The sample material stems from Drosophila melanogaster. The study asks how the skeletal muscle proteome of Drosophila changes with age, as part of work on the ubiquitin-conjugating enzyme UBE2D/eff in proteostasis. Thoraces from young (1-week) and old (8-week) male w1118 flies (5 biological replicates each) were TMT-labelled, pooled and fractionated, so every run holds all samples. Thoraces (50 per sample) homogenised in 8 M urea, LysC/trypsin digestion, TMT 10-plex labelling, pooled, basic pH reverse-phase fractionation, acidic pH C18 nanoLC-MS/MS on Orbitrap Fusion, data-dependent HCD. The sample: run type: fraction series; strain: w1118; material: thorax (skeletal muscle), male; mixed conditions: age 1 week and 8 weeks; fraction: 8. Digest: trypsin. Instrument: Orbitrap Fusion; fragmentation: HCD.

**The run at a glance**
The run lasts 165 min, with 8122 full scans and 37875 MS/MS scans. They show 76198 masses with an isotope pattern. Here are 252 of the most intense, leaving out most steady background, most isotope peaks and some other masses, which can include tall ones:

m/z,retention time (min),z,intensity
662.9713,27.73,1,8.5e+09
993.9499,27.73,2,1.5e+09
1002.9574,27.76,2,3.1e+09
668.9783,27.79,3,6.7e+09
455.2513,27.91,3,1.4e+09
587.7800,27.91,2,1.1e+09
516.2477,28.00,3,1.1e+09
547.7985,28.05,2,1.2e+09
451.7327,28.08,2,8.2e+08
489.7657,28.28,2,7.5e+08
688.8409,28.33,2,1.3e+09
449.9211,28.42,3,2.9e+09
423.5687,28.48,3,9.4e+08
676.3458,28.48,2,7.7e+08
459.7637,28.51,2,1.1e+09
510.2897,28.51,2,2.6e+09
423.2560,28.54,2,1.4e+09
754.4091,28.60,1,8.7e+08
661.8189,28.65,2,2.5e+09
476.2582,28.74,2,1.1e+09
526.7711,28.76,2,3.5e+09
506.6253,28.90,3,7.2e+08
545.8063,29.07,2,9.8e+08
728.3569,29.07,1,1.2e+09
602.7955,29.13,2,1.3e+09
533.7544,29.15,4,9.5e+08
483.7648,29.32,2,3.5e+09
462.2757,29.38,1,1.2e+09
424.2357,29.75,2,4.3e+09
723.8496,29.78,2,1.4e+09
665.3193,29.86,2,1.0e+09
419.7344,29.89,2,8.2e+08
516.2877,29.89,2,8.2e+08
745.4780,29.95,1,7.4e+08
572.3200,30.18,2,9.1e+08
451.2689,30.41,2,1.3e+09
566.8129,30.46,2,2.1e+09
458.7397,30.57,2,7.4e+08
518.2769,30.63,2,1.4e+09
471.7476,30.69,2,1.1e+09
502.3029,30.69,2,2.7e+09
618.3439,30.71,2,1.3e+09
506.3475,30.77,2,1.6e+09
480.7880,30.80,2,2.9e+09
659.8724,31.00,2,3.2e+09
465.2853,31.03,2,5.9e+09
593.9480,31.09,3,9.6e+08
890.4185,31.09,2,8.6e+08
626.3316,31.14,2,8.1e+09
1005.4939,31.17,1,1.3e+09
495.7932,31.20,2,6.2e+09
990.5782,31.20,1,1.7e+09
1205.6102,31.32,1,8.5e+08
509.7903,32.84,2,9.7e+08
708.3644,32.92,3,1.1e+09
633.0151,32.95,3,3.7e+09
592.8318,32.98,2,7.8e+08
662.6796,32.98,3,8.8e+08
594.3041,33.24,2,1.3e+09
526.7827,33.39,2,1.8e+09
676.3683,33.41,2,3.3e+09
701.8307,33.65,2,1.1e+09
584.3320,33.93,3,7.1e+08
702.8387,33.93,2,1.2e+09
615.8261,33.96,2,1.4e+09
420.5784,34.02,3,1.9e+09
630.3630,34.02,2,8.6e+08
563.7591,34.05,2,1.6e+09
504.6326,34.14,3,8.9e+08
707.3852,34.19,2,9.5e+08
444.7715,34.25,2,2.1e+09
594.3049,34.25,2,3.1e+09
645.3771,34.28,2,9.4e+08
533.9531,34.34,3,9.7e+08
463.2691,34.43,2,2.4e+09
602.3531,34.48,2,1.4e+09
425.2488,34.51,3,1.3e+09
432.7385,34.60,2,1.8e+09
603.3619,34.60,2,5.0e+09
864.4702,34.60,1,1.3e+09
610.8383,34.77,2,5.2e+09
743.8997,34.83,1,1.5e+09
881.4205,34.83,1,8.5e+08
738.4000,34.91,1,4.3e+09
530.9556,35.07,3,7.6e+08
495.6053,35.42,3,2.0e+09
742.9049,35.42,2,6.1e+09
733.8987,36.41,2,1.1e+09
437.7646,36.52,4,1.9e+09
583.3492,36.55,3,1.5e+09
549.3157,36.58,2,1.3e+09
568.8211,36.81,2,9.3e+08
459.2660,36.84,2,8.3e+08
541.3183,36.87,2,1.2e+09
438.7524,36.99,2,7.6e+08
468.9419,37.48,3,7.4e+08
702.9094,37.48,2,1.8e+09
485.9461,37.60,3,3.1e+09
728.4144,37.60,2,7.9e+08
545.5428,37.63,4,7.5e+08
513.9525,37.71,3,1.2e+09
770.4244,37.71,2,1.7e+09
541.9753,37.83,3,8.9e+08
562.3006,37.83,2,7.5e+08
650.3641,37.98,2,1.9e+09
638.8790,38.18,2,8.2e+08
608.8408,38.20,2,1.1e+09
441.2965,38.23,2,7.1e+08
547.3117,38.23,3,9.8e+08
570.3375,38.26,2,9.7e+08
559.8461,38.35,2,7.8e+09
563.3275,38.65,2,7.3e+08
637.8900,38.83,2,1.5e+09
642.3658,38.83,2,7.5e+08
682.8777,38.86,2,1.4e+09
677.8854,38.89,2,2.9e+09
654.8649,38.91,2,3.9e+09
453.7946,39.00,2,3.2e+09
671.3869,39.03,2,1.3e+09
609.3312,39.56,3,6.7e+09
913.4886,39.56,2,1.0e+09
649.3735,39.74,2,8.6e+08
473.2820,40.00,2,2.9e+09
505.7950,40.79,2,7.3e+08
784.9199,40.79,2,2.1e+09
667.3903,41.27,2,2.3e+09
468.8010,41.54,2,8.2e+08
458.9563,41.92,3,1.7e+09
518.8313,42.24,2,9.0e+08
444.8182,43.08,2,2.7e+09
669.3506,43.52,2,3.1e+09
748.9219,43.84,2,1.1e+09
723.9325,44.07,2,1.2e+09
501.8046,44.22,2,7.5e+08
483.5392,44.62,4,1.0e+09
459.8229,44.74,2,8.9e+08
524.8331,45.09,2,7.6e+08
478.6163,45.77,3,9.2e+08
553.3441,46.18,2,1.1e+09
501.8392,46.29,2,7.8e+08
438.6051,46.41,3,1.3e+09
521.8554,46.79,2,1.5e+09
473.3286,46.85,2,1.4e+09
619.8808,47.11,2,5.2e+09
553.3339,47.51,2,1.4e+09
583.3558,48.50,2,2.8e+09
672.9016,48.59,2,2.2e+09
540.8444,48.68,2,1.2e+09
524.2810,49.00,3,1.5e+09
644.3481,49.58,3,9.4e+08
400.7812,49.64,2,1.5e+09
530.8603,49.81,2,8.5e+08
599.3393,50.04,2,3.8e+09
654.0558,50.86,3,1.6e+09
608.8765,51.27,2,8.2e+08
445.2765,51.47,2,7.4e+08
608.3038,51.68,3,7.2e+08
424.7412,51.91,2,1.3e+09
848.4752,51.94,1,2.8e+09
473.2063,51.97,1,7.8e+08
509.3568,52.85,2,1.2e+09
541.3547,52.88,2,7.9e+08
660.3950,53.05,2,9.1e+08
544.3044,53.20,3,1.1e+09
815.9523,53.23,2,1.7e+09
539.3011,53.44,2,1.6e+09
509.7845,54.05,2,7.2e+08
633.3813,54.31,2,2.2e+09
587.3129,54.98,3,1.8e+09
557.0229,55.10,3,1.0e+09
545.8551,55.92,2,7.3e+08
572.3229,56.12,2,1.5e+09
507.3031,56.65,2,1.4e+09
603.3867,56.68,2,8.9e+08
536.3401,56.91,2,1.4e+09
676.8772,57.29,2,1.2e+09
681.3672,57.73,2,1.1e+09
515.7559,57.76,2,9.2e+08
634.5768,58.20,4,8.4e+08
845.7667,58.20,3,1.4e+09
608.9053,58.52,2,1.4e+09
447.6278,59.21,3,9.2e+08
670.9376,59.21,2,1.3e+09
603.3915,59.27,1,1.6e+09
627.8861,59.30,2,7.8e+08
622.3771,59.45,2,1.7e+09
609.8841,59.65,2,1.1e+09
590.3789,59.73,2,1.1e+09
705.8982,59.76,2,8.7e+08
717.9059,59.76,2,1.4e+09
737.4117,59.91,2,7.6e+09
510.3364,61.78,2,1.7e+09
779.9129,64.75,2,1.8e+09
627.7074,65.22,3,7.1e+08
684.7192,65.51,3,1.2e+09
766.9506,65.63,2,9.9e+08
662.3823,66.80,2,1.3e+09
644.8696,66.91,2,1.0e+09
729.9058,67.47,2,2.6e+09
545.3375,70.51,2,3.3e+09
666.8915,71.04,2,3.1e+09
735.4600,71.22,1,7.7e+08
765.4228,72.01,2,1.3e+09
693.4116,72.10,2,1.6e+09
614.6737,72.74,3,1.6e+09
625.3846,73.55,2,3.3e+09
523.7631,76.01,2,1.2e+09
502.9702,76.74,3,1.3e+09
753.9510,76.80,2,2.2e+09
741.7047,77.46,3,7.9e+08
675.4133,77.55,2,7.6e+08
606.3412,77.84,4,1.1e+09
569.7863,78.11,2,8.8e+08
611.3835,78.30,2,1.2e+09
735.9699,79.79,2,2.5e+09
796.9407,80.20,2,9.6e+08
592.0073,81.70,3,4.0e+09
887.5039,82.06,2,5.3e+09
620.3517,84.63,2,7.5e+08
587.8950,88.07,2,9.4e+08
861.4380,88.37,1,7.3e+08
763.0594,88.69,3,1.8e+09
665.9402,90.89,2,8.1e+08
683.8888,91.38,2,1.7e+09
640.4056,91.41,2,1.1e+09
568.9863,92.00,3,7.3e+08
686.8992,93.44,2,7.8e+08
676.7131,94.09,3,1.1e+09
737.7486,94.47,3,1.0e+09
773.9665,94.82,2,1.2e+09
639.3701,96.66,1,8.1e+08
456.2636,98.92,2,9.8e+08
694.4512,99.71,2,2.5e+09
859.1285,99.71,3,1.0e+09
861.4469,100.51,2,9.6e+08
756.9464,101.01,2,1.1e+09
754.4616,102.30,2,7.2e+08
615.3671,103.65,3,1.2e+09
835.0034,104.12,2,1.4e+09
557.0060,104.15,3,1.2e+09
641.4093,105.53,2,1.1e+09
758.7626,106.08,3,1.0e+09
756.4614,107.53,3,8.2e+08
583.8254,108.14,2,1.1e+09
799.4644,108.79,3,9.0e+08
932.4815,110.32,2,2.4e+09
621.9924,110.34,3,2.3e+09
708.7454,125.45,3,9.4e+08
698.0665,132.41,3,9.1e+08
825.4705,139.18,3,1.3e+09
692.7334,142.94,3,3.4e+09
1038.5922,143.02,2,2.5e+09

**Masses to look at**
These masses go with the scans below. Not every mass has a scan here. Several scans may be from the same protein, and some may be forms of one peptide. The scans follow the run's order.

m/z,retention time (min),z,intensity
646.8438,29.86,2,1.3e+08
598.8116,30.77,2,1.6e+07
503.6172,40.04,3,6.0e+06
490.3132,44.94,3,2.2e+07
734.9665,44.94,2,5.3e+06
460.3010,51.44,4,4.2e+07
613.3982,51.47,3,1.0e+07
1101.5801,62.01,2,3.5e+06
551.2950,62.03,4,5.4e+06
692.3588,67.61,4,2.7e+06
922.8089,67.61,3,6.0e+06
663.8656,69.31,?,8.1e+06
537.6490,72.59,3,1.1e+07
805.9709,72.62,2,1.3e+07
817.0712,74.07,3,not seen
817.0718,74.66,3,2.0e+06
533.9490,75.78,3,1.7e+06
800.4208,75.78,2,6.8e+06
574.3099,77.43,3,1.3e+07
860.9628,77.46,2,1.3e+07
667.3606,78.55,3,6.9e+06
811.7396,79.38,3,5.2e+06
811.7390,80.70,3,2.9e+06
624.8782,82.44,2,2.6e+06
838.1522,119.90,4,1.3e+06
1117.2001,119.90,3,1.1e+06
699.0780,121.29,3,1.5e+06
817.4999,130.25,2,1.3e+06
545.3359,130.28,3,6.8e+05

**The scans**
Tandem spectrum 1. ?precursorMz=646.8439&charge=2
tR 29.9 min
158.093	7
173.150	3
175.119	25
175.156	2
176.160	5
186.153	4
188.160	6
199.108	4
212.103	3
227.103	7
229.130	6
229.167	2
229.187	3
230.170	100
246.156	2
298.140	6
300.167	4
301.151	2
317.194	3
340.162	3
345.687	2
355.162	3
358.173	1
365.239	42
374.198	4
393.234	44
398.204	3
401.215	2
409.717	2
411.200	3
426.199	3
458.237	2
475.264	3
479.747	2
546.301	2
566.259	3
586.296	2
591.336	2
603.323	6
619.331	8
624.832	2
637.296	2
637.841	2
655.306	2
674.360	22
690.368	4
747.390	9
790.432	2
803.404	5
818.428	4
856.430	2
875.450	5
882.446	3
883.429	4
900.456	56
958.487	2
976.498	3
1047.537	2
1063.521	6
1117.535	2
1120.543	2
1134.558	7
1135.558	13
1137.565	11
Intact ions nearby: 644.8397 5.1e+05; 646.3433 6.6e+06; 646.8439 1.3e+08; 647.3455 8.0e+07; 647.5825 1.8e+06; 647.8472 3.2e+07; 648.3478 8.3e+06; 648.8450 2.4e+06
ID: [TMT6plex]-YPEAGAGTAAR - confident, 99%
From: glutamyl aminopeptidase (CG32473-RC, C7LAE2)
Ion assignments: y1 = 175.119, y2 = 246.156, y3 = 317.194, y5 = 475.264, y6 = 546.301, y7 = 603.323, y8 = 674.360, y9 = 803.404, y10 = 900.456, b1 = 393.234, b3 = 619.331, b4 = 690.368, b5 = 747.390, b6 = 818.428, b7 = 875.450, b8 = 976.498, b9 = 1047.537, y1-17 = 158.093, y2-17 = 229.130, y3-17 = 300.167, y4-17 = 401.215, y5-17 = 458.237, y7-17 = 586.296, y10-18 = 882.446, y10-17 = 883.429, b8-18 = 958.487, a1 = 365.239, a3 = 591.336, a6 = 790.432, parent-18^2 = 637.841, internal PE-28 = 199.108, internal PE = 227.103, internal PEA = 298.140, internal AGTA = 301.151, internal PEAG = 355.162, internal PEAGA = 426.199, intact tag = 230.170

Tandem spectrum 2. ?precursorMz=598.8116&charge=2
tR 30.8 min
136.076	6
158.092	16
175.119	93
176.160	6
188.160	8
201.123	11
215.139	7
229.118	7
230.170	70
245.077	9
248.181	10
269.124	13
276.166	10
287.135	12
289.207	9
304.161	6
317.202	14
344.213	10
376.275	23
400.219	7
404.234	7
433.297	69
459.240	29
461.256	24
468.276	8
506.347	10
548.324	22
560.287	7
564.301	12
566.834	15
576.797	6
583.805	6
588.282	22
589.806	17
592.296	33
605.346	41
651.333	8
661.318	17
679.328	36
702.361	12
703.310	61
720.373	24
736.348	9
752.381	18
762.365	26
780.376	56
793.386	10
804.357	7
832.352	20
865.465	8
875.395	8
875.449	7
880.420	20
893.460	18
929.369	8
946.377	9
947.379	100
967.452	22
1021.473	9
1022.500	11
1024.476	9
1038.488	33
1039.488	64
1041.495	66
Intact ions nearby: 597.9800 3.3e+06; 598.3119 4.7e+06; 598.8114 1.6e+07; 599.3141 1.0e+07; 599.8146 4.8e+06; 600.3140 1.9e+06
ID: [TMT6plex]-SSGMSTLER - confident, 99%
From: Drebrin-like protein (Abp1, Q9VU84)
Ion assignments: y1 = 175.119, y2 = 304.161, y7 = 793.386, y8 = 880.420, b1 = 317.202, b2 = 404.234, b3 = 461.256, b4 = 592.296, b5 = 679.328, b6 = 780.376, b7 = 893.460, b8 = 1022.500, y1-17 = 158.092, y2-17 = 287.135, y3-17 = 400.219, b5-18 = 661.318, b6-18 = 762.365, b7-18 = 875.449, a1 = 289.207, a4 = 564.301, a5 = 651.333, a6 = 752.381, a7 = 865.465, parent-18^2 = 589.806, intact tag = 230.170

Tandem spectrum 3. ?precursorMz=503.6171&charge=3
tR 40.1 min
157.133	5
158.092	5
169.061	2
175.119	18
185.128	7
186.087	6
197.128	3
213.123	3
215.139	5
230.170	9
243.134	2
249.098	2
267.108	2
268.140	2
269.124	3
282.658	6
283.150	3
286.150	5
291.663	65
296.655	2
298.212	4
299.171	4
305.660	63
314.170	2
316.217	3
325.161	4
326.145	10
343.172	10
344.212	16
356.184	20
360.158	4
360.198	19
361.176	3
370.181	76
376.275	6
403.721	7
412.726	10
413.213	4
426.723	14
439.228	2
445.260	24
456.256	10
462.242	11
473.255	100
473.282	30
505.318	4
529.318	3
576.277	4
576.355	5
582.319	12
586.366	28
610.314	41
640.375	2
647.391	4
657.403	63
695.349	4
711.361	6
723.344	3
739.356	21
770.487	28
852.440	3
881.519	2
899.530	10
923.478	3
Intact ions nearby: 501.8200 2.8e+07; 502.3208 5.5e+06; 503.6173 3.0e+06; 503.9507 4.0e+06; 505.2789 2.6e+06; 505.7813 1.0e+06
ID: [TMT6plex]-NEHEIAILGQR - confident, 99%
From: SD19372p (CG17224, Q8MRW0)
Ion assignments: y1 = 175.119, y3 = 360.198, y4 = 473.282, y5 = 586.366, y6 = 657.403, y7 = 770.487, y8 = 899.530, b1 = 344.212, b2 = 473.255, b3 = 610.314, b3^2 = 305.660, b4 = 739.356, b4^2 = 370.181, b5 = 852.440, b5^2 = 426.723, b6 = 923.478, b6^2 = 462.242, y1-17 = 158.092, y2-17 = 286.150, y3-17 = 343.172, y4-17 = 456.256, y6-17 = 640.375, y8-18 = 881.519, b3-18^2 = 296.655, b4-18^2 = 361.176, a1 = 316.217, a2 = 445.260, a3 = 582.319, a4 = 711.361, internal IA-28 = 157.133, internal IA = 185.128, internal GQ = 186.087, internal EI-28 = 215.139, internal EI = 243.134, internal EH-18 = 249.098, internal EH = 267.108, internal IAI = 298.212, internal LGQ = 299.171, internal EIA = 314.170, intact tag = 230.170

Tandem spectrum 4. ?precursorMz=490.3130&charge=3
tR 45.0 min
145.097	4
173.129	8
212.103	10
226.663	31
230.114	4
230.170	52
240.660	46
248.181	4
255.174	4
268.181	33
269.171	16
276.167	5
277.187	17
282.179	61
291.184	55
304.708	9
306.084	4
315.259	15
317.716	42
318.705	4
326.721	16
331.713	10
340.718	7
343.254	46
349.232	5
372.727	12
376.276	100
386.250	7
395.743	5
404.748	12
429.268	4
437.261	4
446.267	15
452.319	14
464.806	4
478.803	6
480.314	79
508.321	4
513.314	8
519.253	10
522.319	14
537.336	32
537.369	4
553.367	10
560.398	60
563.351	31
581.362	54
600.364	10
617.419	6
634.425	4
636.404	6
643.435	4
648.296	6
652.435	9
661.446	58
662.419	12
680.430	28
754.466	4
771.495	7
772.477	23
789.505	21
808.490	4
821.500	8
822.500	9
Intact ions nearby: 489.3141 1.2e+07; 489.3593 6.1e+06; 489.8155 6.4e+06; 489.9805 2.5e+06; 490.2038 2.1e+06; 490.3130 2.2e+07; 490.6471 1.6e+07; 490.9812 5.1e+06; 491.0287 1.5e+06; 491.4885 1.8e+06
ID: [TMT6plex]-LHTVQTALK[TMT6plex] - confident, 99%
From: RE74585p (Dmel\CG9775, Q9VN39)
Ion assignments: y1 = 376.276, y3 = 560.398, y4 = 661.446, y5 = 789.505, b1 = 343.254, b2 = 480.314, b2^2 = 240.660, b3 = 581.362, b3^2 = 291.184, b4 = 680.430, b4^2 = 340.718, b5 = 808.490, b5^2 = 404.748, y4-18 = 643.435, y5-18 = 771.495, y5-17 = 772.477, y5-18^2 = 386.250, b3-18 = 563.351, b3-18^2 = 282.179, b4-18 = 662.419, b4-18^2 = 331.713, b5-18^2 = 395.743, b6-18^2 = 446.267, a1 = 315.259, a2 = 452.319, a3 = 553.367, a4 = 652.435, internal QT-18 = 212.103, internal QT = 230.114, intact tag = 230.170

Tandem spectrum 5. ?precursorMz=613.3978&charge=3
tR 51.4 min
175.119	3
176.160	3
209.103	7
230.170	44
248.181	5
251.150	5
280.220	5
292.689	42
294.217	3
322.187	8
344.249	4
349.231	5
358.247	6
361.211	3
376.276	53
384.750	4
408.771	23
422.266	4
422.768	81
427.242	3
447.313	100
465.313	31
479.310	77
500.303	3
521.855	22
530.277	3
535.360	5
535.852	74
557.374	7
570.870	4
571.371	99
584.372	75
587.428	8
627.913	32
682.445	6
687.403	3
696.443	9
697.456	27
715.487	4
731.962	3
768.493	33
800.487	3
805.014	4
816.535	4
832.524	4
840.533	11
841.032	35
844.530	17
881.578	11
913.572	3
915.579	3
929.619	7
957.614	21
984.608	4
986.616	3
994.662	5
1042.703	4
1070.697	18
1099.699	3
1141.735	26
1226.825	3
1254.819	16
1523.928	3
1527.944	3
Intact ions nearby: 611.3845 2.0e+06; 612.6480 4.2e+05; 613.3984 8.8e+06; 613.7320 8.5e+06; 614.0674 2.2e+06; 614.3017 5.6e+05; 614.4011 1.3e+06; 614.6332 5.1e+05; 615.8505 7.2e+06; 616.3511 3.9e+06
ID: [TMT6plex]-K[TMT6plex]QELIALHAK[TMT6plex] - confident, 99%
From: Large ribosomal subunit protein eL19 (RpL19, P36241)
Ion assignments: y1 = 376.276, y2 = 447.313, y3 = 584.372, y3^2 = 292.689, y4 = 697.456, y4^2 = 349.231, y5 = 768.493, y5^2 = 384.750, y6 = 881.578, y7 = 994.662, b1 = 587.428, b1^2 = 294.217, b2 = 715.487, b2^2 = 358.247, b3 = 844.530, b3^2 = 422.768, b4 = 957.614, b4^2 = 479.310, b5 = 1070.697, b5^2 = 535.852, b6 = 1141.735, b6^2 = 571.371, b7 = 1254.819, b7^2 = 627.913, b8^2 = 696.443, b9^2 = 731.962, a3 = 816.535, a4 = 929.619, a5 = 1042.703, a7 = 1226.825, internal HA = 209.103, internal LH = 251.150, internal ALH = 322.187, intact tag = 230.170

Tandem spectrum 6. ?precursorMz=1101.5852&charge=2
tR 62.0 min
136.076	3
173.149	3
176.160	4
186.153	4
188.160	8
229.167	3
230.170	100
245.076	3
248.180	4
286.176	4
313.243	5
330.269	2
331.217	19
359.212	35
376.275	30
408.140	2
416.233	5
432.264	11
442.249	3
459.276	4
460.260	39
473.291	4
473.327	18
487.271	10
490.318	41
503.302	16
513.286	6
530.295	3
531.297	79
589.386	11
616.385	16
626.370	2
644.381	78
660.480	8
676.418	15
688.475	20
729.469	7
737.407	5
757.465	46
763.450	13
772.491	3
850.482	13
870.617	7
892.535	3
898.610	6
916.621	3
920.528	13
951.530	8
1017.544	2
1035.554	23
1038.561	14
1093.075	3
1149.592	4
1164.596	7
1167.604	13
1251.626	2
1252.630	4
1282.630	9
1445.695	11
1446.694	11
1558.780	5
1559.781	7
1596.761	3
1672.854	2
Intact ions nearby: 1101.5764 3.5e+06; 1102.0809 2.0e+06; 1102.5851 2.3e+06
ID: [TMT6plex]-ETALLYDESTSSSVNK[TMT6plex] - confident, 99%
From: glutamyl aminopeptidase (CG32473-RC, C7LAE2)
Ion assignments: y1 = 376.275, y2 = 490.318, y3 = 589.386, y4 = 676.418, y5 = 763.450, y6 = 850.482, y7 = 951.530, y8 = 1038.561, y9 = 1167.604, y10 = 1282.630, y11 = 1445.695, y12 = 1558.780, b1 = 359.212, b2 = 460.260, b3 = 531.297, b4 = 644.381, b5 = 757.465, b6 = 920.528, b7 = 1035.554, b8 = 1164.596, b9 = 1251.626, y2-17 = 473.291, y9-18 = 1149.592, b2-18 = 442.249, b3-18 = 513.286, b4-18 = 626.370, b7-18 = 1017.544, a1 = 331.217, a2 = 432.264, a3 = 503.302, a4 = 616.385, a5 = 729.469, a6 = 892.535, parent-17^2 = 1093.075, internal DE = 245.076, internal TAL = 286.176, internal YDE = 408.140, immonium Y = 136.076, intact tag = 230.170, b9 13C = 1252.630, y11 13C = 1446.694, y12 13C = 1559.781

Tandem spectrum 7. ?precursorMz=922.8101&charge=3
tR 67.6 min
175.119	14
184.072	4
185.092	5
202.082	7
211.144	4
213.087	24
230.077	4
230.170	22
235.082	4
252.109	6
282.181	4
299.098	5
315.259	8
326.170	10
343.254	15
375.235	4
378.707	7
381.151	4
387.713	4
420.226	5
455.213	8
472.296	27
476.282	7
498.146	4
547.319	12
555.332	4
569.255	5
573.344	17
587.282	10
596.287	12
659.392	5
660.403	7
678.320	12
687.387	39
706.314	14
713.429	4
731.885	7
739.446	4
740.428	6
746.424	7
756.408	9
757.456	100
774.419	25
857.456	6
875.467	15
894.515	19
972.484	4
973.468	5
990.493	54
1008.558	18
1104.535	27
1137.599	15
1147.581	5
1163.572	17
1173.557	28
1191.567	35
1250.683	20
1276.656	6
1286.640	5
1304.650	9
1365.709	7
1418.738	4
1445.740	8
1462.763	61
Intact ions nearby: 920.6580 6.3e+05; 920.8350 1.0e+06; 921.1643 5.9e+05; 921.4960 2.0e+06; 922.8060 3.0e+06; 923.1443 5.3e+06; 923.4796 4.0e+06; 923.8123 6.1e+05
ID: [TMT6plex]-IETNSTDNSIPDIENHPLATTVR - confident, 99%
From: P120 catenin (p120ctn, Q7PLI0)
Ion assignments: y1 = 175.119, y3 = 375.235, y4 = 476.282, y5 = 547.319, y6 = 660.403, y7 = 757.456, y8 = 894.515, y9 = 1008.558, y10 = 1137.599, y11 = 1250.683, y12 = 1365.709, y13 = 1462.763, y13^2 = 731.885, b1 = 343.254, b2 = 472.296, b3 = 573.344, b4 = 687.387, b5 = 774.419, b6 = 875.467, b7 = 990.493, b8 = 1104.535, b9 = 1191.567, b10 = 1304.650, y7-18 = 739.446, y7-17 = 740.428, y13-17 = 1445.740, b3-18 = 555.332, b5-18 = 756.408, b6-18 = 857.456, b7-18 = 972.484, b7-17 = 973.468, b9-18 = 1173.557, b10-18 = 1286.640, a1 = 315.259, a4 = 659.392, a5 = 746.424, a9 = 1163.572, a10 = 1276.656, internal NS-18 = 184.072, internal PD-28 = 185.092, internal NS = 202.082, internal IP = 211.144, internal PD = 213.087, internal DN = 230.077, internal NH = 252.109, internal PLA = 282.181, internal IPD = 326.170, internal ENH = 381.151, internal PDIE = 455.213, internal PDIEN = 569.255, internal PDIENH = 706.314, intact tag = 230.170

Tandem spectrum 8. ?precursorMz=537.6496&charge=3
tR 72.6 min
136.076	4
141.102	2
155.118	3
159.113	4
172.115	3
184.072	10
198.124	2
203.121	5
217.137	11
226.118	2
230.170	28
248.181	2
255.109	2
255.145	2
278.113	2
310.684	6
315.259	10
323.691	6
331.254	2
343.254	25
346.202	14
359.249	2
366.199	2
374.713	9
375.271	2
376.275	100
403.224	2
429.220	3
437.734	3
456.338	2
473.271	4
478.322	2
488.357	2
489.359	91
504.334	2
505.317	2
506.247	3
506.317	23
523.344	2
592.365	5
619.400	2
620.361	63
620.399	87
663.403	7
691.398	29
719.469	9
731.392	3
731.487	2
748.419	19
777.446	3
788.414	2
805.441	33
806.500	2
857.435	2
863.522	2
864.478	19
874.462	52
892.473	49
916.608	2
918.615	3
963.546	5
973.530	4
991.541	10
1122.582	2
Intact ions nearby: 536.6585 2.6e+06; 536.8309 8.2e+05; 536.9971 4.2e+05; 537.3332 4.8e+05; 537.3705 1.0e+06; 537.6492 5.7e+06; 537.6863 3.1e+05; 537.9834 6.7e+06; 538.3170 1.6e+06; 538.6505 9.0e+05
ID: [TMT6plex]-IYNAGGSVMIK[TMT6plex] - confident, 99%
From: Alphabet, isoform E (alph, Q961C5)
Ion assignments: y1 = 376.275, y2 = 489.359, y3 = 620.399, y4 = 719.469, y5 = 806.500, y6 = 863.522, b1 = 343.254, b2 = 506.317, b3 = 620.361, b4 = 691.398, b5 = 748.419, b6 = 805.441, b7 = 892.473, b8 = 991.541, b9 = 1122.582, y1-17 = 359.249, b5-17 = 731.392, b6-17 = 788.414, b7-18 = 874.462, b8-18 = 973.530, a1 = 315.259, a2 = 478.322, a3 = 592.365, a4 = 663.403, a6 = 777.446, a7 = 864.478, a8 = 963.546, internal YN = 278.113, immonium Y = 136.076, intact tag = 230.170

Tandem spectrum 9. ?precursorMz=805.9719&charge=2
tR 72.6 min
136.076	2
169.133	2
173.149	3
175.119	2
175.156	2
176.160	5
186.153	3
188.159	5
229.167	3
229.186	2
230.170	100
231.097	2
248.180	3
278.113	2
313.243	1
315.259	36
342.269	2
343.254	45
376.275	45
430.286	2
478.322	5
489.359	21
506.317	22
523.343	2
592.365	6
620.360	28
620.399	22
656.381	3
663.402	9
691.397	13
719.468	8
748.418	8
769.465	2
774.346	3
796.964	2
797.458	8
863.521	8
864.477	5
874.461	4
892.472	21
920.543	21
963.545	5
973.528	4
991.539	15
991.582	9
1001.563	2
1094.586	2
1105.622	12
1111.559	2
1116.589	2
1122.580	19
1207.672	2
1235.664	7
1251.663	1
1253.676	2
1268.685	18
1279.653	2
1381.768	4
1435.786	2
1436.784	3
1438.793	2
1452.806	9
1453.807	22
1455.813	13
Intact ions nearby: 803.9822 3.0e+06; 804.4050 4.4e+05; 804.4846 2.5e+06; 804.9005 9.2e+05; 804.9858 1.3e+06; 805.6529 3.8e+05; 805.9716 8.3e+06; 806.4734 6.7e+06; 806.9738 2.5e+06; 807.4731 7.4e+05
The same neutral mass as scan 8, in a different charge state and at about the same time. The peaks in common include that scan's b7, b8, b9, y1, y2, y3, y4 and y6.
ID: [TMT6plex]-IYNAGGSVMIK[TMT6plex] - confident, 99%
From: Alphabet, isoform E (alph, Q961C5)
Ion assignments: y1 = 376.275, y2 = 489.359, y3 = 620.399, y4 = 719.468, y6 = 863.521, y7 = 920.543, y8 = 991.582, y9 = 1105.622, y10 = 1268.685, b1 = 343.254, b2 = 506.317, b3 = 620.360, b4 = 691.397, b5 = 748.418, b7 = 892.472, b8 = 991.539, b9 = 1122.580, b10 = 1235.664, y10-17 = 1251.663, b7-18 = 874.461, b8-18 = 973.528, a1 = 315.259, a2 = 478.322, a3 = 592.365, a4 = 663.402, a7 = 864.477, a8 = 963.545, a9 = 1094.586, a10 = 1207.672, parent-18^2 = 796.964, parent-17^2 = 797.458, internal YN = 278.113, immonium Y = 136.076, intact tag = 230.170

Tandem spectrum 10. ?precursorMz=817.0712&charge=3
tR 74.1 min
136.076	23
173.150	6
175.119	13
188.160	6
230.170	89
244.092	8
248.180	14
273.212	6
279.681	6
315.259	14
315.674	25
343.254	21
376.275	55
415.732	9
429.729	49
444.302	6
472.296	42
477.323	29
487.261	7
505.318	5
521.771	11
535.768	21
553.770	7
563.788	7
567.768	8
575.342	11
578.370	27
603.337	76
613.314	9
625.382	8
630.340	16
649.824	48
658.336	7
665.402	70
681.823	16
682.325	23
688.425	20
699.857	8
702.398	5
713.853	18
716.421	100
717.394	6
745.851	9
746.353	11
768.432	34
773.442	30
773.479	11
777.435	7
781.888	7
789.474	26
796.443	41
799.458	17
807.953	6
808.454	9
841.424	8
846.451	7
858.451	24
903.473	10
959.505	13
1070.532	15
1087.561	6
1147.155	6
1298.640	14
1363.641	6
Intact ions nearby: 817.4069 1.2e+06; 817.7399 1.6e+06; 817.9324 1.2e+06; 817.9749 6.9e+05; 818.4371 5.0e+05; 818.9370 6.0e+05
ID: [TMT6plex]-REDLDM[Oxidation]ELDQYMSTTK[TMT6plex] - confident, 99%
From: RE74585p (Dmel\CG9775, Q9VN39)
Ion assignments: y1 = 376.275, y2 = 477.323, y3 = 578.370, y4 = 665.402, y5 = 796.443, y6 = 959.505, y7 = 1087.561, y9^2 = 658.336, b3 = 630.340, b3^2 = 315.674, b5 = 858.451, b5^2 = 429.729, b7^2 = 567.768, b9^2 = 681.823, b10^2 = 745.851, y7-17 = 1070.532, y7-17^2 = 535.768, y9-17 = 1298.640, y9-17^2 = 649.824, y10-18^2 = 713.853, b3-17 = 613.314, b5-17 = 841.424, internal DQ = 244.092, immonium Y = 136.076, intact tag = 230.170, b9^2 13C = 682.325, b10^2 13C = 746.353

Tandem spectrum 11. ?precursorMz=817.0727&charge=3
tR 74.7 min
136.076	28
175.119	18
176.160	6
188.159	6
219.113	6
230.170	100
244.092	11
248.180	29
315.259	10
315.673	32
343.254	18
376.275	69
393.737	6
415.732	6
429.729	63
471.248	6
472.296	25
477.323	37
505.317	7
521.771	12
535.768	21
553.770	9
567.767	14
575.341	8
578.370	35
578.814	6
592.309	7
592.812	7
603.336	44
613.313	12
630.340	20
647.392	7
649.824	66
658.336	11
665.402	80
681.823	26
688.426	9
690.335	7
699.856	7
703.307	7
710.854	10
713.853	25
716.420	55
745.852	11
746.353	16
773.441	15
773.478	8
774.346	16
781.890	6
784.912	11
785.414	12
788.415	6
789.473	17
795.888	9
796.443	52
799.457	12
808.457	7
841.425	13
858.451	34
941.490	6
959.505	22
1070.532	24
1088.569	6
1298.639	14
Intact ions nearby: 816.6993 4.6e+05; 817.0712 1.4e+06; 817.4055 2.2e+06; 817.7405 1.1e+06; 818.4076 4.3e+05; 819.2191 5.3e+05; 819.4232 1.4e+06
Same precursor as scan 10. Shared peaks include that scan's b10^2, y1, y2, y3, y4, y5, y6 and y9^2.
ID: [TMT6plex]-REDLDM[Oxidation]ELDQYMSTTK[TMT6plex] - confident, 99%
From: RE74585p (Dmel\CG9775, Q9VN39)
Ion assignments: y1 = 376.275, y2 = 477.323, y3 = 578.370, y4 = 665.402, y5 = 796.443, y6 = 959.505, y9^2 = 658.336, b3 = 630.340, b3^2 = 315.673, b5 = 858.451, b5^2 = 429.729, b7^2 = 567.767, b9^2 = 681.823, b10^2 = 745.852, y4-18 = 647.392, y6-18 = 941.490, y6-18^2 = 471.248, y7-17 = 1070.532, y7-17^2 = 535.768, y9-17 = 1298.639, y9-17^2 = 649.824, y10-18^2 = 713.853, b3-17 = 613.313, b5-17 = 841.425, internal DQ = 244.092, immonium Y = 136.076, intact tag = 230.170, b10^2 13C = 746.353

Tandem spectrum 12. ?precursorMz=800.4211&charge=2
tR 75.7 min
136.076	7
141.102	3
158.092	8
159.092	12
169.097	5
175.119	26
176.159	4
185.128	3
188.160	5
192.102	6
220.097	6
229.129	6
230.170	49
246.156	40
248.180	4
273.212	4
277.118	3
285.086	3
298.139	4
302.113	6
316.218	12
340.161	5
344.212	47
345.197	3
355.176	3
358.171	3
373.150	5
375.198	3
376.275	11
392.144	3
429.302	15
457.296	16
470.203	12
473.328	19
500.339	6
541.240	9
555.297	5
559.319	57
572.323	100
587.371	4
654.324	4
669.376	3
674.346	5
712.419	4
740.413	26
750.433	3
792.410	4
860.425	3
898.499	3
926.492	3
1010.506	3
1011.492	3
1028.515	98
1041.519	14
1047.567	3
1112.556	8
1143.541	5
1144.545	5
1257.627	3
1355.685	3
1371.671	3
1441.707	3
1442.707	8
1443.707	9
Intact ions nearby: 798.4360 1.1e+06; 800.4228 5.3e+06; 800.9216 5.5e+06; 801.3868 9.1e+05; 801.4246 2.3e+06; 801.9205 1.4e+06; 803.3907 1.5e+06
ID: [TMT6plex]-NIDPAWDAIEAR - confident, 99%
From: Exocyst complex component 2 (Sec5, Q9VQQ9)
Ion assignments: y1 = 175.119, y2 = 246.156, y3 = 375.198, y5 = 559.319, y6 = 674.346, y7 = 860.425, y9 = 1028.515, y10 = 1143.541, b1 = 344.212, b2 = 457.296, b3 = 572.323, b4 = 669.376, b5 = 740.413, b6 = 926.492, b7 = 1041.519, b8 = 1112.556, y1-17 = 158.092, y2-17 = 229.129, y3-17 = 358.171, y9-18 = 1010.506, y9-17 = 1011.492, b3-17 = 555.297, a1 = 316.218, a2 = 429.302, a5 = 712.419, a6 = 898.499, internal PA-28 = 141.102, internal PA = 169.097, internal AI = 185.128, internal WD = 302.113, internal PAW = 355.176, internal AWD = 373.150, internal DPAW = 470.203, internal PAWDA = 541.240, internal PAWDAI = 654.324, immonium W = 159.092, intact tag = 230.170, y10 13C = 1144.545

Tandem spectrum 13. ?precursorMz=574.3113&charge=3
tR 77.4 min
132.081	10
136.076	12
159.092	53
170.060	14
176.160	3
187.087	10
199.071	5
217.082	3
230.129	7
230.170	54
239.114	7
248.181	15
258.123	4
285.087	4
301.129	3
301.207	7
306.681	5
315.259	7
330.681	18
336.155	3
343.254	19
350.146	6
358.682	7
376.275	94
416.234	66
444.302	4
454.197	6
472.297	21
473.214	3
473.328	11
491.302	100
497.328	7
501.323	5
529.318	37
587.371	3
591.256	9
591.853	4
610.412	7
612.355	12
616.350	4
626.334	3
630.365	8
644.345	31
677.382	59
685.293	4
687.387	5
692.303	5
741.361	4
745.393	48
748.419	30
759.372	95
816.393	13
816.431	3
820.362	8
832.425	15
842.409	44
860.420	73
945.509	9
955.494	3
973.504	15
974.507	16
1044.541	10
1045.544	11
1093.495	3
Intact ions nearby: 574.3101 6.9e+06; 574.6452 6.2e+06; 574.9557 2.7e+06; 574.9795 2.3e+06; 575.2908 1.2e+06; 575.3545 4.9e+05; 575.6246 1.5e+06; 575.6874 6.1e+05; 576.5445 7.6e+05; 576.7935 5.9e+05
ID: [TMT6plex]-LEGDDTLAWDK[TMT6plex] - confident, 99%
From: SUMO-activating enzyme subunit (Uba2, Q7KJV6)
Ion assignments: y1 = 376.275, y2 = 491.302, y3 = 677.382, y4 = 748.419, b1 = 343.254, b2 = 472.297, b3 = 529.318, b4 = 644.345, b5 = 759.372, b6 = 860.420, b7 = 973.504, b8 = 1044.541, y3-17^2 = 330.681, b4-18 = 626.334, b5-18 = 741.361, b6-18 = 842.409, b7-18 = 955.494, a1 = 315.259, a2 = 444.302, a3 = 501.323, a4 = 616.350, a6 = 832.425, a7 = 945.509, internal DT-18 = 199.071, internal DT = 217.082, internal AW-28 = 230.129, internal AW = 258.123, immonium W = 159.092, intact tag = 230.170, b7 13C = 974.507, b8 13C = 1045.544

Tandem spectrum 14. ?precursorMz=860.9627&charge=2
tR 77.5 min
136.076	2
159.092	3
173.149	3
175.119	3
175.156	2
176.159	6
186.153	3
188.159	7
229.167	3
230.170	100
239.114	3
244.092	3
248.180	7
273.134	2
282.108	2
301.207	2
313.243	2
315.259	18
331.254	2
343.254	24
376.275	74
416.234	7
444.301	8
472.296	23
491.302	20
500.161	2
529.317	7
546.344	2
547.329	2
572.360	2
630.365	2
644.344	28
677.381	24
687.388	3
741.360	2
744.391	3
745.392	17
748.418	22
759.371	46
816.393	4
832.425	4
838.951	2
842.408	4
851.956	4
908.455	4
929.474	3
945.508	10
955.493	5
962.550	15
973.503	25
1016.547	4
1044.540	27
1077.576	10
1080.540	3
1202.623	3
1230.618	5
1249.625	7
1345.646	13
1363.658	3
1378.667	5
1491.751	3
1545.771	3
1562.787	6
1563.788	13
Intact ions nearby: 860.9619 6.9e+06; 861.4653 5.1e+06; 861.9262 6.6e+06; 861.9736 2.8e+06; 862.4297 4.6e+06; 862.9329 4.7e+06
Same neutral mass as scan 13, at another charge and at about the same time. Shared peaks include that scan's b4, b5, b7, b8, y1, y2, y3 and y4.
ID: [TMT6plex]-LEGDDTLAWDK[TMT6plex] - confident, 99%
From: SUMO-activating enzyme subunit (Uba2, Q7KJV6)
Ion assignments: y1 = 376.275, y2 = 491.302, y3 = 677.381, y4 = 748.418, y6 = 962.550, y7 = 1077.576, y9 = 1249.625, y10 = 1378.667, b1 = 343.254, b2 = 472.296, b3 = 529.317, b4 = 644.344, b5 = 759.371, b7 = 973.503, b8 = 1044.540, b9 = 1230.618, b10 = 1345.646, b5-18 = 741.360, b6-18 = 842.408, b7-18 = 955.493, a1 = 315.259, a2 = 444.301, a7 = 945.508, a8 = 1016.547, a9 = 1202.623, parent-18^2 = 851.956, immonium W = 159.092, intact tag = 230.170

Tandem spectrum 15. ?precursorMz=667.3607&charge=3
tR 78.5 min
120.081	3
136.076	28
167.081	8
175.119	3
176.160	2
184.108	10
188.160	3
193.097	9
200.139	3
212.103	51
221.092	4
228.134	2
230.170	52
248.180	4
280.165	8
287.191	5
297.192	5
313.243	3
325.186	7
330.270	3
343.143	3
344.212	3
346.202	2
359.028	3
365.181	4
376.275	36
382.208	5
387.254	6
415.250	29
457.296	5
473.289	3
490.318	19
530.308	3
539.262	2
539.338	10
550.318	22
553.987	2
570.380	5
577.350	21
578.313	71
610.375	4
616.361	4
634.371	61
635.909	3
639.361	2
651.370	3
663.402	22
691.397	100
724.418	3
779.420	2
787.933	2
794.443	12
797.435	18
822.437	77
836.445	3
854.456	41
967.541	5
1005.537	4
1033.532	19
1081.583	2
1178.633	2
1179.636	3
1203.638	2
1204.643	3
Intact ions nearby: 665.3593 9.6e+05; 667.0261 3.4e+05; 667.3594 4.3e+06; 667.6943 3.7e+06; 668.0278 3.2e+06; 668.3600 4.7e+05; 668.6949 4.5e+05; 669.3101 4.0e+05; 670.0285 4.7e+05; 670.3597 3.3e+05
ID: [TMT6plex]-GQYLMPNIGYGSNK[TMT6plex] - confident, 99%
From: Large ribosomal subunit protein eL32 (RpL32, P04359)
Ion assignments: y1 = 376.275, y2 = 490.318, y3 = 577.350, y4 = 634.371, y5 = 797.435, y6 = 854.456, y7 = 967.541, y8 = 1081.583, y9 = 1178.633, b1 = 287.191, b2 = 415.250, b3 = 578.313, b4 = 691.397, b5 = 822.437, b7 = 1033.532, b9 = 1203.638, y2-17 = 473.289, y4-18 = 616.361, y5-18 = 779.420, y6-18 = 836.445, a2 = 387.254, a3 = 550.318, a4 = 663.402, a5 = 794.443, a7 = 1005.537, internal PN-28 = 184.108, internal GY-28 = 193.097, internal NI-28 = 200.139, internal PN = 212.103, internal GY = 221.092, internal NI = 228.134, internal PNI = 325.186, internal MPN = 343.143, internal PNIG = 382.208, immonium Y = 136.076, intact tag = 230.170, y9 13C = 1179.636, b9 13C = 1204.643

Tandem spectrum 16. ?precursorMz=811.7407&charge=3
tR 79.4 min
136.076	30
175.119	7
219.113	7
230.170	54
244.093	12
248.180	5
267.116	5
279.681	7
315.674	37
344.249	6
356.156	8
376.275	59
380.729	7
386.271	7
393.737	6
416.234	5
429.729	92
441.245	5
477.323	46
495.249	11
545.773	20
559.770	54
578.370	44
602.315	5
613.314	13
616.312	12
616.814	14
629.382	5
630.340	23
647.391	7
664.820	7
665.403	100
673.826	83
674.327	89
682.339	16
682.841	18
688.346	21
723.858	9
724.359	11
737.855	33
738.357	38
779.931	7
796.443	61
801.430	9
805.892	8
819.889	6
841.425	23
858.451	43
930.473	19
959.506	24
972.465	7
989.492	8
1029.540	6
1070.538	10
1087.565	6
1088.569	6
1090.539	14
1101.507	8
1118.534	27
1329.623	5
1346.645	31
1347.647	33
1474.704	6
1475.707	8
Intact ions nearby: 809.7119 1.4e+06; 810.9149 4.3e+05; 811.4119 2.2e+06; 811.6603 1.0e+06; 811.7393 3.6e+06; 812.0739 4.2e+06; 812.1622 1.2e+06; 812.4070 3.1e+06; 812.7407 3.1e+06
Compared with scan 10, the neutral mass is about 15.99 Da lighter. The peaks in common include scan 10's b5^2, y1, y2, y3, y4, y5, y6 and y7. Shifted by that mass, divided by the ion's charge: scan 10's b7^2 to 559.770, b9^2 to 673.826, b10^2 to 737.855.
ID: [TMT6plex]-REDLDMELDQYMSTTK[TMT6plex] - confident, 99%
From: RE74585p (Dmel\CG9775, Q9VN39)
Ion assignments: y1 = 376.275, y2 = 477.323, y3 = 578.370, y4 = 665.403, y5 = 796.443, y6 = 959.506, y7 = 1087.565, b1 = 386.271, b3 = 630.340, b3^2 = 315.674, b5 = 858.451, b5^2 = 429.729, b6 = 989.492, b6^2 = 495.249, b7 = 1118.534, b7^2 = 559.770, b8^2 = 616.312, b9 = 1346.645, b9^2 = 673.826, b10 = 1474.704, b10^2 = 737.855, y4-18 = 647.391, y7-17 = 1070.538, b3-17 = 613.314, b5-17 = 841.425, b6-17 = 972.465, b7-17 = 1101.507, b9-17 = 1329.623, b9-18^2 = 664.820, a7 = 1090.539, internal DQ = 244.093, immonium Y = 136.076, intact tag = 230.170, b8^2 13C = 616.814, b9^2 13C = 674.327, b10^2 13C = 738.357, y7 13C = 1088.569, b9 13C = 1347.647, b10 13C = 1475.707

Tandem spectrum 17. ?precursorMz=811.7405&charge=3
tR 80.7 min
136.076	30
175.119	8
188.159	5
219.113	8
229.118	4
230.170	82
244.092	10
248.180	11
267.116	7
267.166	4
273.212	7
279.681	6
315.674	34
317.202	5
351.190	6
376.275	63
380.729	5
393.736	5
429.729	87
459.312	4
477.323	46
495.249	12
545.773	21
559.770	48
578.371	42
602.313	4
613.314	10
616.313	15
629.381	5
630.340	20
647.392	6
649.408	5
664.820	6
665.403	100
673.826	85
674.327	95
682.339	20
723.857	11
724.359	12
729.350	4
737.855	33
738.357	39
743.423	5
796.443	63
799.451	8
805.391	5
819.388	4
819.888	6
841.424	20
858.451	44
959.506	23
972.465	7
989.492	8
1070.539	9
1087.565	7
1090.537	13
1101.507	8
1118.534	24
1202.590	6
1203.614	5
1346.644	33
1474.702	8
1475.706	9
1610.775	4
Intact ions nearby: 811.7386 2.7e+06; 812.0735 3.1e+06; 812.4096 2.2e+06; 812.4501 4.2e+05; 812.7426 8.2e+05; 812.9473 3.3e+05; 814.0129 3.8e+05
The same precursor as scan 16. Recurring here: that scan's b10^2, y1, y2, y3, y4, y5, y6 and y7.
ID: [TMT6plex]-REDLDMELDQYMSTTK[TMT6plex] - confident, 99%
From: RE74585p (Dmel\CG9775, Q9VN39)
Ion assignments: y1 = 376.275, y2 = 477.323, y3 = 578.371, y4 = 665.403, y5 = 796.443, y6 = 959.506, y7 = 1087.565, y8 = 1202.590, b3 = 630.340, b3^2 = 315.674, b4 = 743.423, b5 = 858.451, b5^2 = 429.729, b6 = 989.492, b6^2 = 495.249, b7 = 1118.534, b7^2 = 559.770, b8^2 = 616.313, b9 = 1346.644, b9^2 = 673.826, b10 = 1474.702, b10^2 = 737.855, b11^2 = 819.388, y2-18 = 459.312, y4-18 = 647.392, y7-17 = 1070.539, b3-17 = 613.314, b5-17 = 841.424, b6-17 = 972.465, b7-17 = 1101.507, b9-18^2 = 664.820, a7 = 1090.537, internal DL = 229.118, internal DQ = 244.092, immonium Y = 136.076, intact tag = 230.170, b9^2 13C = 674.327, b10^2 13C = 738.357, b11^2 13C = 819.888, b10 13C = 1475.706

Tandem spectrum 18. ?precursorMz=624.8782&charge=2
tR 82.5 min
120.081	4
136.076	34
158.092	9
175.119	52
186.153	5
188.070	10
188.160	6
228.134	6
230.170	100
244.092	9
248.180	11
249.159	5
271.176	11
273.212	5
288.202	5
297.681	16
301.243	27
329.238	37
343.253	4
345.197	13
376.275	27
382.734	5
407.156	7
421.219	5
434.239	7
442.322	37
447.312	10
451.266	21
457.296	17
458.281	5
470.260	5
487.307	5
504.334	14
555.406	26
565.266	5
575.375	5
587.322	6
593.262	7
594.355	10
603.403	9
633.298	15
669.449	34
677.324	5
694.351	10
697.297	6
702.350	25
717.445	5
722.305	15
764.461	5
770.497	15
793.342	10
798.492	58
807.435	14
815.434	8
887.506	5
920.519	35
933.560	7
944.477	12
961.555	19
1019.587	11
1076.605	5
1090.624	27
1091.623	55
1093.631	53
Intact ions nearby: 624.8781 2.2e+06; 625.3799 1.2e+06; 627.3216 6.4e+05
ID: [TMT6plex]-VLINEYLR - confident, 99%
From: LDL receptor protein 1, isoform F (LRP1, A0A0B4KFD1)
Ion assignments: y1 = 175.119, y2 = 288.202, y3 = 451.266, y5 = 694.351, y6 = 807.435, y7 = 920.519, b1 = 329.238, b2 = 442.322, b3 = 555.406, b4 = 669.449, b5 = 798.492, b6 = 961.555, y1-17 = 158.092, y2-17 = 271.176, y3-17 = 434.239, y5-17 = 677.324, a1 = 301.243, a5 = 770.497, a6 = 933.560, internal IN = 228.134, internal NE = 244.092, internal NEY = 407.156, internal LINE = 470.260, immonium Y = 136.076, intact tag = 230.170

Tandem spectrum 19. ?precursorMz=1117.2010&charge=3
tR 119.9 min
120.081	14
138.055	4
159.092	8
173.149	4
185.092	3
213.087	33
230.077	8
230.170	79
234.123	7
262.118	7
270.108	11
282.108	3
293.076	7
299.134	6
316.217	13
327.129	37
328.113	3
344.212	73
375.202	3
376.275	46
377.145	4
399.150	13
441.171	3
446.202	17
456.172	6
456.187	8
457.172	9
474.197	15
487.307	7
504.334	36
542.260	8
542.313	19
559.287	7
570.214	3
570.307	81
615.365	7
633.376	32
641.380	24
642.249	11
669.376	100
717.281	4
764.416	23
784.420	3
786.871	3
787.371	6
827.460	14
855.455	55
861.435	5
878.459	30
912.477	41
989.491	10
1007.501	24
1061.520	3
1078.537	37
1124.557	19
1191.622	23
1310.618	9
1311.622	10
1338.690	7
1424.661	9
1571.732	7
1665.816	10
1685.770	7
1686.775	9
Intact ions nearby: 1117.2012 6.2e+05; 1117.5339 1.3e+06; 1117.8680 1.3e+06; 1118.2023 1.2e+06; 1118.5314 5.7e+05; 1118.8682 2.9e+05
ID: [TMT6plex]-NPEVWGPDADNFNPDNFLAENMEQK[TMT6plex] - confident, 99%
From: Probable cytochrome P450 313a1 (Cyp313a1, Q9VFJ0)
Ion assignments: y1 = 376.275, y2 = 504.334, y3 = 633.376, y4 = 764.416, y5 = 878.459, y6 = 1007.501, y7 = 1078.537, y8 = 1191.622, y9 = 1338.690, b1 = 344.212, b3 = 570.307, b4 = 669.376, b5 = 855.455, b6 = 912.477, b8 = 1124.557, b10 = 1310.618, b11 = 1424.661, b12 = 1571.732, b13 = 1685.770, y2-17 = 487.307, y3-18 = 615.365, y5-17 = 861.435, y6-18 = 989.491, y7-17 = 1061.520, a1 = 316.217, a3 = 542.313, a4 = 641.380, a5 = 827.460, internal PD-28 = 185.092, internal PD = 213.087, internal DN = 230.077, internal NF-28 = 234.123, internal NF = 262.118, internal GPD = 270.108, internal NPD = 327.129, internal NFL = 375.202, internal DNF = 377.145, internal PDAD = 399.150, internal NPDN = 441.171, internal WGPD = 456.187, internal FNPD = 474.197, immonium F = 120.081, immonium W = 159.092, intact tag = 230.170, b10 13C = 1311.622, b13 13C = 1686.775

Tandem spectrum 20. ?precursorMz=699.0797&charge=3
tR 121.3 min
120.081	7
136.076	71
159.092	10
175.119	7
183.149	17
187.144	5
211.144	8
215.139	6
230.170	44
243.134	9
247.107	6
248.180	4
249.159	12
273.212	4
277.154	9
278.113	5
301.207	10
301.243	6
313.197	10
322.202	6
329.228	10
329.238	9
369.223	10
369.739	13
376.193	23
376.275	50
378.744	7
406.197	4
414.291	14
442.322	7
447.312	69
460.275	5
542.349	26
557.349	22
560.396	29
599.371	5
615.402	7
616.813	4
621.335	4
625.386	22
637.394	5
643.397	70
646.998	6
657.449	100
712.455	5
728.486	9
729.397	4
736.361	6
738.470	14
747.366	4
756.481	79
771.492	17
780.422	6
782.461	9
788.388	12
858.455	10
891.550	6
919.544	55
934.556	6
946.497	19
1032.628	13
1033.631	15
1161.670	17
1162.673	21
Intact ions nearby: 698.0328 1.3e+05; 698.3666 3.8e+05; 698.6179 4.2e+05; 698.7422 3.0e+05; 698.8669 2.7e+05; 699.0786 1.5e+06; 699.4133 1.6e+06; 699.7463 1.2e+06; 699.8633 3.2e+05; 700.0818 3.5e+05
ID: [TMT6plex]-ALQTIYLEYNPLAK[TMT6plex] - confident, 99%
From: Dynein axonemal assembly factor 1 homolog (sds22, Q9U3W5)
Ion assignments: y1 = 376.275, y2 = 447.312, y3 = 560.396, y4 = 657.449, y4^2 = 329.228, y5 = 771.492, y6 = 934.556, b1 = 301.207, b2 = 414.291, b3 = 542.349, b4 = 643.397, b5 = 756.481, b6 = 919.544, b7 = 1032.628, b8 = 1161.670, b4-18 = 625.386, b5-18 = 738.470, a1 = 273.212, a4 = 615.402, a5 = 728.486, a6 = 891.550, internal PL-28 = 183.149, internal TI-28 = 187.144, internal PL = 211.144, internal TI = 215.139, internal LE = 243.134, internal IY-28 = 249.159, internal IY = 277.154, internal YN = 278.113, internal YLE = 406.197, immonium Y = 136.076, intact tag = 230.170, b7 13C = 1033.631, b8 13C = 1162.673

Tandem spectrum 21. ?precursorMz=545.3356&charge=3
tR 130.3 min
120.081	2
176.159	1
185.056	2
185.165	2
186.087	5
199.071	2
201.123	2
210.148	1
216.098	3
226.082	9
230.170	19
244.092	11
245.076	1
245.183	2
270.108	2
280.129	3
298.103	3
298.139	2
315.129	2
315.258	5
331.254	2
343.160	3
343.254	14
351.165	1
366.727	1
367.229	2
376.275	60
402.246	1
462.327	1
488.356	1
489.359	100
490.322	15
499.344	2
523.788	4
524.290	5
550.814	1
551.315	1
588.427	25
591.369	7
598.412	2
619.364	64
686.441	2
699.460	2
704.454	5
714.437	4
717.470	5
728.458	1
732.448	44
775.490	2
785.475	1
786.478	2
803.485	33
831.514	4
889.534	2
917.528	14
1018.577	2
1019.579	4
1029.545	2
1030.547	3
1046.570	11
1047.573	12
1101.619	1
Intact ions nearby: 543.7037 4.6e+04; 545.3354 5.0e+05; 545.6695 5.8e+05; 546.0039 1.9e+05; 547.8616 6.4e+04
ID: [TMT6plex]-IFELANEVLK[TMT6plex] - confident, 99%
From: Probable malonyl-CoA-acyl carrier protein transacylase, mitochondrial (beg, Q8T3L6)
Ion assignments: y1 = 376.275, y2 = 489.359, y2^2 = 245.183, y3 = 588.427, y4 = 717.470, y5 = 831.514, b1 = 343.254, b2 = 490.322, b3 = 619.364, b4 = 732.448, b5 = 803.485, b6 = 917.528, b7 = 1046.570, y4-18 = 699.460, b4-18 = 714.437, b5-18 = 785.475, b7-17 = 1029.545, a1 = 315.258, a2 = 462.327, a3 = 591.369, a4 = 704.454, a5 = 775.490, a6 = 889.534, a7 = 1018.577, internal AN = 186.087, internal NE-28 = 216.098, internal NE-18 = 226.082, internal NE = 244.092, internal ANE = 315.129, internal NEV = 343.160, immonium F = 120.081, intact tag = 230.170, b7 13C = 1047.573

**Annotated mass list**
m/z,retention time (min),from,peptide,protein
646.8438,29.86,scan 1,[TMT6plex]-YPEAGAGTAAR,glutamyl aminopeptidase (C7LAE2)
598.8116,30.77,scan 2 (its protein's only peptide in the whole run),[TMT6plex]-SSGMSTLER,Abp1 (rests on one peptide)
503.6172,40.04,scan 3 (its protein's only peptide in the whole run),[TMT6plex]-NEHEIAILGQR,SD19372p (Q8MRW0) (rests on one peptide)
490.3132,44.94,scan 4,[TMT6plex]-LHTVQTALK[TMT6plex],RE74585p (Q9VN39)
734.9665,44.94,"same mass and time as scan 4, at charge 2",[TMT6plex]-LHTVQTALK[TMT6plex],RE74585p (Q9VN39)
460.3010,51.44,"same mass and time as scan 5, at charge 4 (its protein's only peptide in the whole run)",[TMT6plex]-K[TMT6plex]QELIALHAK[TMT6plex],RpL19 (rests on one peptide)
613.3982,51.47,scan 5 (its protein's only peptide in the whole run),[TMT6plex]-K[TMT6plex]QELIALHAK[TMT6plex],RpL19 (rests on one peptide)
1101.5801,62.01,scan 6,[TMT6plex]-ETALLYDESTSSSVNK[TMT6plex],glutamyl aminopeptidase (C7LAE2)
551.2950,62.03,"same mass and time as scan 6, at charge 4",[TMT6plex]-ETALLYDESTSSSVNK[TMT6plex],glutamyl aminopeptidase (C7LAE2)
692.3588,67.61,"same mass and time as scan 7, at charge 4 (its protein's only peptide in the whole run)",[TMT6plex]-IETNSTDNSIPDIENHPLATTVR,p120ctn (rests on one peptide)
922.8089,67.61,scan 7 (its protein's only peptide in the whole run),[TMT6plex]-IETNSTDNSIPDIENHPLATTVR,p120ctn (rests on one peptide)
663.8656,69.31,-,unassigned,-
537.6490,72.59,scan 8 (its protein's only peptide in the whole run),[TMT6plex]-IYNAGGSVMIK[TMT6plex],alph (rests on one peptide)
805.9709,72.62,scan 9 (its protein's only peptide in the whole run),[TMT6plex]-IYNAGGSVMIK[TMT6plex],alph (rests on one peptide)
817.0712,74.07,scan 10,[TMT6plex]-REDLDM[Oxidation]ELDQYMSTTK[TMT6plex],RE74585p (Q9VN39)
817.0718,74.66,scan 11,[TMT6plex]-REDLDM[Oxidation]ELDQYMSTTK[TMT6plex],RE74585p (Q9VN39)
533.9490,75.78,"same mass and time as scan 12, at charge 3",[TMT6plex]-NIDPAWDAIEAR,Sec5
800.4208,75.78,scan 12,[TMT6plex]-NIDPAWDAIEAR,Sec5
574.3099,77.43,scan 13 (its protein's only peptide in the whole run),[TMT6plex]-LEGDDTLAWDK[TMT6plex],Uba2 (rests on one peptide)
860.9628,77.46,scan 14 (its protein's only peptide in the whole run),[TMT6plex]-LEGDDTLAWDK[TMT6plex],Uba2 (rests on one peptide)
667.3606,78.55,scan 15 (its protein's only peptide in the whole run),[TMT6plex]-GQYLMPNIGYGSNK[TMT6plex],RpL32 (rests on one peptide)
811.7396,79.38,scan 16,[TMT6plex]-REDLDMELDQYMSTTK[TMT6plex],RE74585p (Q9VN39)
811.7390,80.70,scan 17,[TMT6plex]-REDLDMELDQYMSTTK[TMT6plex],RE74585p (Q9VN39)
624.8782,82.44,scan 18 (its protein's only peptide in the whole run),[TMT6plex]-VLINEYLR,LRP1 (rests on one peptide)
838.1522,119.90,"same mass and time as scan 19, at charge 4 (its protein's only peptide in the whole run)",[TMT6plex]-NPEVWGPDADNFNPDNFLAENMEQK[TMT6plex],Cyp313a1 (rests on one peptide)
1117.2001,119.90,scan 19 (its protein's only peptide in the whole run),[TMT6plex]-NPEVWGPDADNFNPDNFLAENMEQK[TMT6plex],Cyp313a1 (rests on one peptide)
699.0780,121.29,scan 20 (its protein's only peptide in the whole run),[TMT6plex]-ALQTIYLEYNPLAK[TMT6plex],sds22 (rests on one peptide)
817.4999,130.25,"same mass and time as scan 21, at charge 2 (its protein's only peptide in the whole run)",[TMT6plex]-IFELANEVLK[TMT6plex],beg (rests on one peptide)
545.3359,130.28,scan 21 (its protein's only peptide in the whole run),[TMT6plex]-IFELANEVLK[TMT6plex],beg (rests on one peptide)

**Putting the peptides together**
- Scans 1 and 6: 2 peptides of glutamyl aminopeptidase (CG32473-RC, C7LAE2). These scans cover residues 424-439 and 976-986 of its 1025 residues.
- Scans 4, 10, 11, 16 and 17: 2 peptides of RE74585p (Dmel\CG9775, Q9VN39). These scans cover residues 59-67 and 398-413 of its 421 residues.